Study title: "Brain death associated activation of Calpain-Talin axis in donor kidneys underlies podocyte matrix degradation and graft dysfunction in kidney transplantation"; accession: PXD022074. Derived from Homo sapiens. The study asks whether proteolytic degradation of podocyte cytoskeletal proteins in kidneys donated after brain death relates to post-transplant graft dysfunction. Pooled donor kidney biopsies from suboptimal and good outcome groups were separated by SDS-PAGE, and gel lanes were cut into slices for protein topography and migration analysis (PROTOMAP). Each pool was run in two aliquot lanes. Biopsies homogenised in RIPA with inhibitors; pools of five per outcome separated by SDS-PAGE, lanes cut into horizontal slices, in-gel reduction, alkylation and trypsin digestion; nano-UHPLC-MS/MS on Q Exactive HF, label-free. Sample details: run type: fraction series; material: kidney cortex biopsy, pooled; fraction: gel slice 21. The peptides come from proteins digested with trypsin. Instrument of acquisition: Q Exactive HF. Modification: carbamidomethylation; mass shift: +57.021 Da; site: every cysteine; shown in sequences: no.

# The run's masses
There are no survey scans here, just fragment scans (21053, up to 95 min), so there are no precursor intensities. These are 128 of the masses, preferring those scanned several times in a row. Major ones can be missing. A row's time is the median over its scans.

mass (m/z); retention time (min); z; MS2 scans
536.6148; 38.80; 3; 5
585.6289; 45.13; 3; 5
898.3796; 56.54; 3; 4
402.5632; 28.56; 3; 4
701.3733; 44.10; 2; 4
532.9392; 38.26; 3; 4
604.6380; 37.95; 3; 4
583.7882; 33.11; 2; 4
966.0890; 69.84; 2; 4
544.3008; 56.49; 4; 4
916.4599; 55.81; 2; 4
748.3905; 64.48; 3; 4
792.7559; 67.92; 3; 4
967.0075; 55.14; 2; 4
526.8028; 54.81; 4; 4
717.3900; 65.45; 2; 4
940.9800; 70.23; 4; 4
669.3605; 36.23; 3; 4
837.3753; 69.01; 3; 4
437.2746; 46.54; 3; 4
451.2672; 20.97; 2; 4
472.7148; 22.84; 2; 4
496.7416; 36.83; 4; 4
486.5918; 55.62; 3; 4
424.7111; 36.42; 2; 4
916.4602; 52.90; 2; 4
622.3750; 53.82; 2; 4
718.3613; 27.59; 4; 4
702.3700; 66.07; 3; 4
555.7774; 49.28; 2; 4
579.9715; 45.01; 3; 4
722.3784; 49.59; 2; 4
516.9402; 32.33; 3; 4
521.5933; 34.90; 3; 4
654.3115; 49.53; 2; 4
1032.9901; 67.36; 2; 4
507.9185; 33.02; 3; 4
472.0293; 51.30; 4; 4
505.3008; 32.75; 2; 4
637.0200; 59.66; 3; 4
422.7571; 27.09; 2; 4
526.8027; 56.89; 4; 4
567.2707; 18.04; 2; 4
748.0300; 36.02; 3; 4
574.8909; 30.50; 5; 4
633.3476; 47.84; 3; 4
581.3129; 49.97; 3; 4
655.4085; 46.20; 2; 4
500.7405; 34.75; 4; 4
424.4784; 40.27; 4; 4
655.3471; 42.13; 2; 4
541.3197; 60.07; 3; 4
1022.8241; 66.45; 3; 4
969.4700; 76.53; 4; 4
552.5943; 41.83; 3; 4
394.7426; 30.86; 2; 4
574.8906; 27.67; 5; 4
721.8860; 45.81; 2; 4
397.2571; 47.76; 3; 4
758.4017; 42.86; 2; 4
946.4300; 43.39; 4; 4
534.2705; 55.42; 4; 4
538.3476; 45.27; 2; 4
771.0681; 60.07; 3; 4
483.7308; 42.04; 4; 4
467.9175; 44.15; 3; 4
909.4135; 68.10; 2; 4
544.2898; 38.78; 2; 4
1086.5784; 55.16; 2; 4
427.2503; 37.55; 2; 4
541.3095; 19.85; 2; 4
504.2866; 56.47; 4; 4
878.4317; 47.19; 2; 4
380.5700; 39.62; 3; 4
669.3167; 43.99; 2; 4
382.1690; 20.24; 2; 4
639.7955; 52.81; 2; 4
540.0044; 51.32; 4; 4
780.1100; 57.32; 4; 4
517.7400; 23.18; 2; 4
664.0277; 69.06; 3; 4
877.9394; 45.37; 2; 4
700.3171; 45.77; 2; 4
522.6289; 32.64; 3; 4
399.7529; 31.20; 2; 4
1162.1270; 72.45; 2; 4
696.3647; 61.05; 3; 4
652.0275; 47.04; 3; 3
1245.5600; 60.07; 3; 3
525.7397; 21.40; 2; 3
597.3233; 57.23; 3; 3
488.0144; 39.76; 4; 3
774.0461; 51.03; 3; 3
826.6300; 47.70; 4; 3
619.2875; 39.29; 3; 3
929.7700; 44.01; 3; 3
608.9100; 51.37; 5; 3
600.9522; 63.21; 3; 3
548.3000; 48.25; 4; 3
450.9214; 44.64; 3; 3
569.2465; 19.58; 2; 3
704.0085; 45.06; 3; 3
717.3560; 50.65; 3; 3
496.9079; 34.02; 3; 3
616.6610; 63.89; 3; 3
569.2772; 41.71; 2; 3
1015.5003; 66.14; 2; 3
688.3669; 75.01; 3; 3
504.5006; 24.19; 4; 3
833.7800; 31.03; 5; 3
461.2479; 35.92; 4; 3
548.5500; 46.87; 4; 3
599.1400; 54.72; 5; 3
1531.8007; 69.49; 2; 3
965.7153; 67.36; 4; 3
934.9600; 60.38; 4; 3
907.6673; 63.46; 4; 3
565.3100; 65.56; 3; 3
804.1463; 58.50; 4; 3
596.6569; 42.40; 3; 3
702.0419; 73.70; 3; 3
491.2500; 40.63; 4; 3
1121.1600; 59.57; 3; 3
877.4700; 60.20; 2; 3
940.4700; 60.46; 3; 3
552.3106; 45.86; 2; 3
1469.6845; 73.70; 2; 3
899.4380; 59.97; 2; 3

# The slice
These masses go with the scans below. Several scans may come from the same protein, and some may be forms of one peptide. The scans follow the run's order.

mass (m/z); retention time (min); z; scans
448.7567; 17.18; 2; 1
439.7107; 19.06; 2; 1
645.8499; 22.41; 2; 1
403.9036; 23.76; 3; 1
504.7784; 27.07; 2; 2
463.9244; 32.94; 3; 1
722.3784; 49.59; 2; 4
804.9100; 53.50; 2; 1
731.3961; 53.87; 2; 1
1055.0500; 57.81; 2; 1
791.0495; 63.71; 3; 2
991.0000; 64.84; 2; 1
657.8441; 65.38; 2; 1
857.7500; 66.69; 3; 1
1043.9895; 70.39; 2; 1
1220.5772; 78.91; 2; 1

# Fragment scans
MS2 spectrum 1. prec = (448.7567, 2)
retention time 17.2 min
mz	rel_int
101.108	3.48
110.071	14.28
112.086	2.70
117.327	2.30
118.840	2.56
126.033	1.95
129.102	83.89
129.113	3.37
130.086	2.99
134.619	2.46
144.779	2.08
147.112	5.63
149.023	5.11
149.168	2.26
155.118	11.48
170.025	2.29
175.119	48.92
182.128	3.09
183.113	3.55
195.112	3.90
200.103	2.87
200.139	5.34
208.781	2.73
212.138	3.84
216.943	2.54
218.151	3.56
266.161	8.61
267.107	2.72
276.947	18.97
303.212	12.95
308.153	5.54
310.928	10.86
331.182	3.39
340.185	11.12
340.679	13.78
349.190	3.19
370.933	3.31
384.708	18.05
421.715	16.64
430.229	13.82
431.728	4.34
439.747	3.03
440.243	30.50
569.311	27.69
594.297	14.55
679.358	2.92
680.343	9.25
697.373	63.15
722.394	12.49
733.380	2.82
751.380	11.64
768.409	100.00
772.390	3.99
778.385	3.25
Ranking:
* KAQEHKR [very high, 98%]
What each peak is: 768.409 = y6 | 697.373 = y5 | 175.119 = y1 | 440.243 = precursor-NH3 2+ | 569.311 = y4 | 384.708 = y6 2+ | 594.297 = b5 | 110.071 = imm. H | 340.679 = y5-NH3 2+ | 303.212 = y2 | 722.394 = b6 | 751.380 = y6-NH3 | 340.185 = y5-H2O 2+ | 680.343 = y5-NH3 | 266.161 = int. HK | 200.139 = b2 | 183.113 = b2-NH3 | 101.108 = a1 | 129.113 = imm. R | 349.190 = y5 2+ | 182.128 = b2-H2O | 439.747 = precursor-H2O 2+ | 679.358 = y5-H2O | 200.103 = int. AQ | 267.107 = int. EH | 112.086 = imm. R-NH3

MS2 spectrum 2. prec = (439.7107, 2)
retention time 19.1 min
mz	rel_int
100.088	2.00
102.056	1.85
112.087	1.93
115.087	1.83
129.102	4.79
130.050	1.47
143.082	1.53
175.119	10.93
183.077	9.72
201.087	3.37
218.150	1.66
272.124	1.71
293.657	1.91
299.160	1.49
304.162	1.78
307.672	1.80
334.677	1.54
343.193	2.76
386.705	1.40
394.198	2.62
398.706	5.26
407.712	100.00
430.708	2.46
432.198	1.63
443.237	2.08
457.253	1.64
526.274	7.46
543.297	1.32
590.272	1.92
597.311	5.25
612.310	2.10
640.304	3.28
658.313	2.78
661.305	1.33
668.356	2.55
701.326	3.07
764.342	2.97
Ranking:
* (+42.01)-SAAM(+15.99)RER [very high, 99%]
What each peak is: 407.712 = precursor-CH4SO 2+ | 175.119 = y1 | 183.077 = b2-H2O | 201.087 = b2 | 640.304 = b6-CH4SO | 430.708 = precursor-H2O 2+ | 443.237 = y3-NH3 | 112.087 = imm. R-NH3 | 590.272 = y4-NH3 | 102.056 = a1 | 304.162 = y2 | 272.124 = b3 | 130.050 = b1 | 661.305 = y5-NH3 | 543.297 = y4-CH4SO

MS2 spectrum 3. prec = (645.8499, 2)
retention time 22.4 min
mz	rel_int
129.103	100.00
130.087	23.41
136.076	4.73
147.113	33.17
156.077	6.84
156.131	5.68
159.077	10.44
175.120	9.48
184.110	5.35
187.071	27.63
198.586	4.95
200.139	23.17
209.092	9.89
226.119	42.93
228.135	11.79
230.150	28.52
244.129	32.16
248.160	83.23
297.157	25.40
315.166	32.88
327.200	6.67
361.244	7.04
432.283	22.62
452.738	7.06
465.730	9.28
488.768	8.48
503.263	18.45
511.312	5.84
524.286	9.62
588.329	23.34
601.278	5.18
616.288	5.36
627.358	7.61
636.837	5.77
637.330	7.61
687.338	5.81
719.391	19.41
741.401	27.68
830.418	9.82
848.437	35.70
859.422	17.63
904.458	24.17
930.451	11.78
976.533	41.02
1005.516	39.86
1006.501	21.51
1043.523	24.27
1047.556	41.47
Ranking:
* DKAKETADAITK [very high, 99%]
What each peak is: 129.103 = y1-H2O | 248.160 = y2 | 226.119 = b2-H2O | 1047.556 = y10 | 976.533 = y9 | 848.437 = y8 | 147.113 = y1 | 315.166 = b3 | 244.129 = b2 | 230.150 = y2-H2O | 187.071 = int. AD | 297.157 = b3-H2O | 1043.523 = b10 | 130.087 = y1-NH3 | 588.329 = y11 2+ | 200.139 = int. KA | 432.283 = y4 | 719.391 = y7 | 859.422 = b8 | 930.451 = b9 | 159.077 = int. AD-CO | 830.418 = y8-H2O | 524.286 = y10 2+ | 465.730 = b9 2+ | 488.768 = y9 2+ | 637.330 = precursor-NH3 2+ | 361.244 = y3 | 636.837 = precursor-H2O 2+

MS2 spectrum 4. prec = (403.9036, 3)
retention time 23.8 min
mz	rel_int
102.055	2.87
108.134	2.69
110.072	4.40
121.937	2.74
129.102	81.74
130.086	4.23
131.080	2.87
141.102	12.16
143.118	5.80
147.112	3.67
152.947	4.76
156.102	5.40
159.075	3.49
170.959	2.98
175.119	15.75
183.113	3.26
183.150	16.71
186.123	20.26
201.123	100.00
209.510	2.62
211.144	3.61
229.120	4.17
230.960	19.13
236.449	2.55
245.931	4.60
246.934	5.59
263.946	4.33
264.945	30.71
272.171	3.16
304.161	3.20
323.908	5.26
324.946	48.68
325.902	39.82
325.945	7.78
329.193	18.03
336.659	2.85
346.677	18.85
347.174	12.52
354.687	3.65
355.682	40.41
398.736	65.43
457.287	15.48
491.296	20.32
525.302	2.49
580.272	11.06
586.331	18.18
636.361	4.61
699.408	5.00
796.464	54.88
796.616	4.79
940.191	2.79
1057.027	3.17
Ranking:
* DIGKPIEKGPR [very high, 99%]
What each peak is: 201.123 = a2 | 398.736 = y7 2+ | 796.464 = y7 | 491.296 = y9 2+ | 186.123 = int. GK | 586.331 = y5 | 329.193 = y3 | 183.150 = int. PI-CO | 175.119 = y1 | 457.287 = y4 | 699.408 = y6 | 229.120 = b2 | 211.144 = int. PI | 272.171 = y2 | 102.055 = imm. E | 525.302 = int. PIEKG

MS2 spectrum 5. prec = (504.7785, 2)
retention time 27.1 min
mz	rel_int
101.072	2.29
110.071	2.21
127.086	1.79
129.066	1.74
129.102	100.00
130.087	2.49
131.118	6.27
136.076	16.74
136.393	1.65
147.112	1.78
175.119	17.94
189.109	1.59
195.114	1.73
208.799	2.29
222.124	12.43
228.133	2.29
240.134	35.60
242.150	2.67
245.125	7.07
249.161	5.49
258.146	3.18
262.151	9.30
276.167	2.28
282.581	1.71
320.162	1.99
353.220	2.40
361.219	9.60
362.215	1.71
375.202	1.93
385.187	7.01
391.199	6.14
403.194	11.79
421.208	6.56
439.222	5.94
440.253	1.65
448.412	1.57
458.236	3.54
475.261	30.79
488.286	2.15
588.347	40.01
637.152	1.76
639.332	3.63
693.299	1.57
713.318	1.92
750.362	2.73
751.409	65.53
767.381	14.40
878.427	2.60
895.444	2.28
Ranking:
* EKYLNVSR [very high, 99%]
What each peak is: 751.409 = y6 | 588.347 = y5 | 240.134 = b2-H2O | 475.261 = y4 | 175.119 = y1 | 136.076 = imm. Y | 403.194 = b3-H2O | 361.219 = y3 | 262.151 = y2 | 245.125 = y2-NH3 | 421.208 = b3 | 391.199 = int. YLN | 458.236 = y4-NH3 | 258.146 = b2 | 228.133 = int. LN | 440.253 = y7 2+

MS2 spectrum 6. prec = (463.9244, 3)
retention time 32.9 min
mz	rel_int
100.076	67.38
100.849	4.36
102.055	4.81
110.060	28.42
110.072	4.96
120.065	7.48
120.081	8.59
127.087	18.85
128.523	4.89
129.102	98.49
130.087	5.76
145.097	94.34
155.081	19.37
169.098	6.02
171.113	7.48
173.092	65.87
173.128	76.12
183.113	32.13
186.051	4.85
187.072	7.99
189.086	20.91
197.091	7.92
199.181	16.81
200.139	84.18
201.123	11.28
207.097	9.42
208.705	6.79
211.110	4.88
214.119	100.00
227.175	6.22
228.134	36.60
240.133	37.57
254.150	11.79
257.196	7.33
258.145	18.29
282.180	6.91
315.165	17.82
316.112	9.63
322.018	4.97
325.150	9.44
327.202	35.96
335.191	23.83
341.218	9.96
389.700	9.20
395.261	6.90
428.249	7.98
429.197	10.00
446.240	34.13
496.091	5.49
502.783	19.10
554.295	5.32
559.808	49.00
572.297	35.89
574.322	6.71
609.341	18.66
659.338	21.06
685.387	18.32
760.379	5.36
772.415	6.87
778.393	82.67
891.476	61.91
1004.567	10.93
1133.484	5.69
Ranking:
* ATVNLLGEEKKST [very high, 99%]
What each peak is: 145.097 = a2 | 778.393 = y7 | 173.092 = b2 | 891.476 = y8 | 559.808 = y10 2+ | 327.202 = int. VNL | 446.240 = y8 2+ | 335.191 = y3 | 189.086 = y2-H2O | 155.081 = b2-H2O | 502.783 = y9 2+ | 609.341 = y11 2+ | 315.165 = int. TVN | 254.150 = b3-H2O | 1004.567 = y9 | 429.197 = int. LGEE | 341.218 = int. NLL | 316.112 = int. GEE | 207.097 = y2 | 389.700 = y7 2+ | 428.249 = int. TVNL | 120.065 = y1 | 574.322 = y5-H2O | 760.379 = y7-H2O | 102.055 = y1-H2O

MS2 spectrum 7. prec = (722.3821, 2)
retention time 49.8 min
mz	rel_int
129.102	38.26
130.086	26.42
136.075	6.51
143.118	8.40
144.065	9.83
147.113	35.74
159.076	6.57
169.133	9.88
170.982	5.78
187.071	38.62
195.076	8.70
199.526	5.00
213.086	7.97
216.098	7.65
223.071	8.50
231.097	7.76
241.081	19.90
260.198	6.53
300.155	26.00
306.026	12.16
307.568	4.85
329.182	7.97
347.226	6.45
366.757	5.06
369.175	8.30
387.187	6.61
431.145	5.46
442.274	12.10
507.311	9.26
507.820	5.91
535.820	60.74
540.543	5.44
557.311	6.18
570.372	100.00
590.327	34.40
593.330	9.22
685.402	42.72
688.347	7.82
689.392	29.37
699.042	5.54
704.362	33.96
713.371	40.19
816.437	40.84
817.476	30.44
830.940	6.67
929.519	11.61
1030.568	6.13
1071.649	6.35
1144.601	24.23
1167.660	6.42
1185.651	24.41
Ranking:
* DALSQLMN(+0.98)GPIRK [very high, 99%]
What each peak is: 570.372 = y5 | 685.402 = y6 | 816.437 = y7 | 713.371 = precursor-H2O 2+ | 187.071 = b2 | 129.102 = y1-H2O | 147.113 = y1 | 130.086 = y1-NH3 | 300.155 = b3 | 929.519 = y8 | 369.175 = b4-H2O | 329.182 = int. LSQ | 216.098 = int. SQ | 387.187 = b4 | 159.076 = a2

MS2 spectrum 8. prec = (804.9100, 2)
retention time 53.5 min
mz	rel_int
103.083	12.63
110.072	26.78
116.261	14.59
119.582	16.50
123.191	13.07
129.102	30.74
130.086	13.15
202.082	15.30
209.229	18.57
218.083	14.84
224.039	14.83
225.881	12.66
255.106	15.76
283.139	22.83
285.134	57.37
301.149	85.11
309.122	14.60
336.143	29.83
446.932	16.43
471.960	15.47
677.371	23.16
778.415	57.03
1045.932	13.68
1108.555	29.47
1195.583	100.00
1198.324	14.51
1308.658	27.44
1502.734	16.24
Ranking:
* NSVISGCITGGAIGFR [high, 90%]
What each peak is: 1195.583 = y12 | 301.149 = b3 | 778.415 = y8 | 1108.555 = y11 | 1308.658 = y13 | 677.371 = y7 | 283.139 = b3-H2O | 202.082 = b2

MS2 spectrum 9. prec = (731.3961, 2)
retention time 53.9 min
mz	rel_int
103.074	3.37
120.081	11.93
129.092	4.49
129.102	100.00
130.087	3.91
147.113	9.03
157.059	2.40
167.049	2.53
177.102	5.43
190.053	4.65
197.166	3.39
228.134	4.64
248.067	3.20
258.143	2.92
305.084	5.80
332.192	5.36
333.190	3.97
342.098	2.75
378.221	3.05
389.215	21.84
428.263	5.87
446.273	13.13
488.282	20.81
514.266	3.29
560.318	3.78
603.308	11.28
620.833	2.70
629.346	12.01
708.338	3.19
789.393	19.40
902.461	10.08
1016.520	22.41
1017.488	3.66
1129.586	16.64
Ranking:
* GFKLNIWDVGGQK [very high, 99%]
What each peak is: 129.102 = y1-H2O | 1016.520 = y9 | 389.215 = y4 | 488.282 = y5 | 789.393 = y7 | 1129.586 = y10 | 446.273 = b4 | 629.346 = y11 2+ | 120.081 = imm. F | 603.308 = y6 | 902.461 = y8 | 147.113 = y1 | 428.263 = b4-H2O | 177.102 = a2 | 332.192 = y3 | 228.134 = int. LN | 333.190 = b3 | 130.087 = y1-NH3 | 560.318 = b5 | 514.266 = int. IWDV | 258.143 = y2-NH3 | 620.833 = y11-NH3 2+

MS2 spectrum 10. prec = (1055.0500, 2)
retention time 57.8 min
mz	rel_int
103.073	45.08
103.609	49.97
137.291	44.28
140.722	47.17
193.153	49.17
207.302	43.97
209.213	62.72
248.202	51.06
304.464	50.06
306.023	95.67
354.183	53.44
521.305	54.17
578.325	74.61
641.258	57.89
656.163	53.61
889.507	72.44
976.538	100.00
Ranking:
* KFNGEDIDTISPTLGFNIK [low, 60%]
* other [low, 40%]
What each peak is: 976.538 = y9 | 578.325 = y5 | 889.507 = y8 | 521.305 = y4

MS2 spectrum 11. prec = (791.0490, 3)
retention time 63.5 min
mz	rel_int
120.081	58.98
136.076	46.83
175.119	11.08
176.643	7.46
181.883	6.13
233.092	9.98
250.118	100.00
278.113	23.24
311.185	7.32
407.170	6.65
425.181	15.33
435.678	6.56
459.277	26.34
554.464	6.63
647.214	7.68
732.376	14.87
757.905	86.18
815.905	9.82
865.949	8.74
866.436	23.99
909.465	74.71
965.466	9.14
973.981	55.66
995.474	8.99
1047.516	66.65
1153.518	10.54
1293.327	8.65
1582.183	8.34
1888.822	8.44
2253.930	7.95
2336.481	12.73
Ranking:
* NYFESTDGLIWVVDSADRQR [high, 90%]
What each peak is: 250.118 = a2 | 757.905 = y13 2+ | 909.465 = y16 2+ | 1047.516 = y18 2+ | 120.081 = imm. F | 973.981 = y17 2+ | 136.076 = imm. Y | 459.277 = y3 | 278.113 = b2 | 425.181 = b3 | 732.376 = y6 | 175.119 = y1 | 965.466 = y17-NH3 2+ | 865.949 = y15 2+ | 407.170 = b3-H2O

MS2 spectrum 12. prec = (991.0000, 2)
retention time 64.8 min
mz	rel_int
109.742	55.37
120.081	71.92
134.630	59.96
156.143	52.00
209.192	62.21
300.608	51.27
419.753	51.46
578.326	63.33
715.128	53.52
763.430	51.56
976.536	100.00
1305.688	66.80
Ranking:
* FNGEDIDTISPTLGFNIK [low, 60%]
* other [low, 40%]
What each peak is: 976.536 = y9 | 120.081 = imm. F | 1305.688 = y12 | 578.326 = y5

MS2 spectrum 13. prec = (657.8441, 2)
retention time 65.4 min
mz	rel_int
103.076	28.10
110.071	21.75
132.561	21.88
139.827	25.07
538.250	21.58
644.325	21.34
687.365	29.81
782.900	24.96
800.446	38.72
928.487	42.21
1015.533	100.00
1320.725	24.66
Ranking:
* DALSQLMNGPIR [high, 90%]
What each peak is: 1015.533 = y9 | 928.487 = y8 | 800.446 = y7 | 687.365 = y6

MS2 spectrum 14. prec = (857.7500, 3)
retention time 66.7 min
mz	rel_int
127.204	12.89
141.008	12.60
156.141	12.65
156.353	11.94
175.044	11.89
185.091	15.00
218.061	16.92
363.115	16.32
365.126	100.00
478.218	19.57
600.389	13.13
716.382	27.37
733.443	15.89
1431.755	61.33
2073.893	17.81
Ranking:
* CGFLLWCMAPSPSNGAELLYKR selected as M+1 [low, 60%]
* other [low, 40%]
What each peak is: 365.126 = b3 | 1431.755 = y13 | 716.382 = y13 2+ | 478.218 = b4 | 218.061 = b2 | 363.115 = int. CMA | 185.091 = int. PS

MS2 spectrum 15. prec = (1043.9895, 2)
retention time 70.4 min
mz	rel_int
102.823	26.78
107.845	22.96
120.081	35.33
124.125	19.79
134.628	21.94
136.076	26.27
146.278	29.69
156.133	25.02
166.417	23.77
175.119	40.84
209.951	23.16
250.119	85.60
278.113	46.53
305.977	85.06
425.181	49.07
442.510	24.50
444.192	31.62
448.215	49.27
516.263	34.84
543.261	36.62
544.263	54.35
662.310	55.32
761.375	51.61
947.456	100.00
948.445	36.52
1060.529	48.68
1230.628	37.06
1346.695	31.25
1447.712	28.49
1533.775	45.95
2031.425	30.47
Compared with scan 11, this peptide measures about 284.16 Da lighter. Shared peaks include that scan's b2, b3 and y1. Shifted by that mass: that scan's y6 to 448.215 (y4 here).
Ranking:
* NYFESTDGLIWVVDSADR [very high, 99%]
What each peak is: 947.456 = y8 | 250.119 = a2 | 662.310 = y6 | 761.375 = y7 | 448.215 = y4 | 425.181 = b3 | 278.113 = b2 | 175.119 = y1 | 120.081 = imm. F | 136.076 = imm. Y

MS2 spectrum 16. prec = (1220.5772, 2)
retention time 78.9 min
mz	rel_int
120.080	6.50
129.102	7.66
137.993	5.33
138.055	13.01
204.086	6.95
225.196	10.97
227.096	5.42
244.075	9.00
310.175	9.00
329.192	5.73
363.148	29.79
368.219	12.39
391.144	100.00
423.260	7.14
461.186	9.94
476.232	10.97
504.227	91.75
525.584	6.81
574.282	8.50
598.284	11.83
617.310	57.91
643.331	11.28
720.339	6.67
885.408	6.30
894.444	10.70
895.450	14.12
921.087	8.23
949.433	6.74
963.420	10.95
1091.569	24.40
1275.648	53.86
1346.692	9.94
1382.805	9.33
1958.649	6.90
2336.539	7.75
Ranking:
* (+26.02)-CGFLLWCMAPSPSNGAELLYK [high, 90%]
What each peak is: 391.144 = b3 | 504.227 = b4 | 617.310 = b5 | 1275.648 = y12 | 363.148 = a3 | 1091.569 = y10 | 476.232 = a4 | 963.420 = b7 | 1346.692 = y13 | 244.075 = b2 | 310.175 = y2 | 129.102 = y1-H2O | 423.260 = y3 | 120.080 = imm. F

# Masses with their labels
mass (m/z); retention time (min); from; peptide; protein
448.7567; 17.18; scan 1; KAQEHKR; TAGLN
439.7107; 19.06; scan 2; (+42.01)-SAAM(+15.99)RER; REEP5
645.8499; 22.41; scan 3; DKAKETADAITK; REEP5
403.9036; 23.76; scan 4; DIGKPIEKGPR; EDF1
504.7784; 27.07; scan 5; EKYLNVSR; EEF1E1
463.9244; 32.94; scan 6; ATVNLLGEEKKST; REEP5
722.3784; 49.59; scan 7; DALSQLMN(+0.98)GPIRK; SCPEP1
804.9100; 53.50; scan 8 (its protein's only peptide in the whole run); NSVISGCITGGAIGFR; TIMM22 (rests on one peptide)
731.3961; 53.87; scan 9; GFKLNIWDVGGQK; ARL2
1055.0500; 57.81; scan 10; KFNGEDIDTISPTLGFNIK (uncertain); ARL2, if the peptide is right
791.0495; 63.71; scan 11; NYFESTDGLIWVVDSADRQR; ARL2
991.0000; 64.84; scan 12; FNGEDIDTISPTLGFNIK (uncertain); ARL2, if the peptide is right
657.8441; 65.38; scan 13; DALSQLMNGPIR; SCPEP1
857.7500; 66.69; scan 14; CGFLLWCMAPSPSNGAELLYKR selected as M+1 (uncertain); REEP5, if the peptide is right
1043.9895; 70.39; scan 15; NYFESTDGLIWVVDSADR; ARL2
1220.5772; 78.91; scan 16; (+26.02)-CGFLLWCMAPSPSNGAELLYK; REEP5

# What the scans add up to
- Scans 2, 3, 6 and 16: 4 peptides of Receptor expression-enhancing protein 5 (REEP5, Q00765). These scans cover residues 2-8, 118-138, 161-172 and 177-189 of its 189 residues. Scan 14 may belong here too.
- Scans 7 and 13: 2 peptides of Retinoid-inducible serine carboxypeptidase (SCPEP1, Q9HB40). These scans cover residues 307-319 of its 452 residues.
- Scans 9, 11 and 15: 3 peptides of ADP-ribosylation factor-like protein 2 (ARL2, P36404). These scans cover residues 59-71 and 79-98 of its 184 residues. Scans 10 and 12 may belong here too.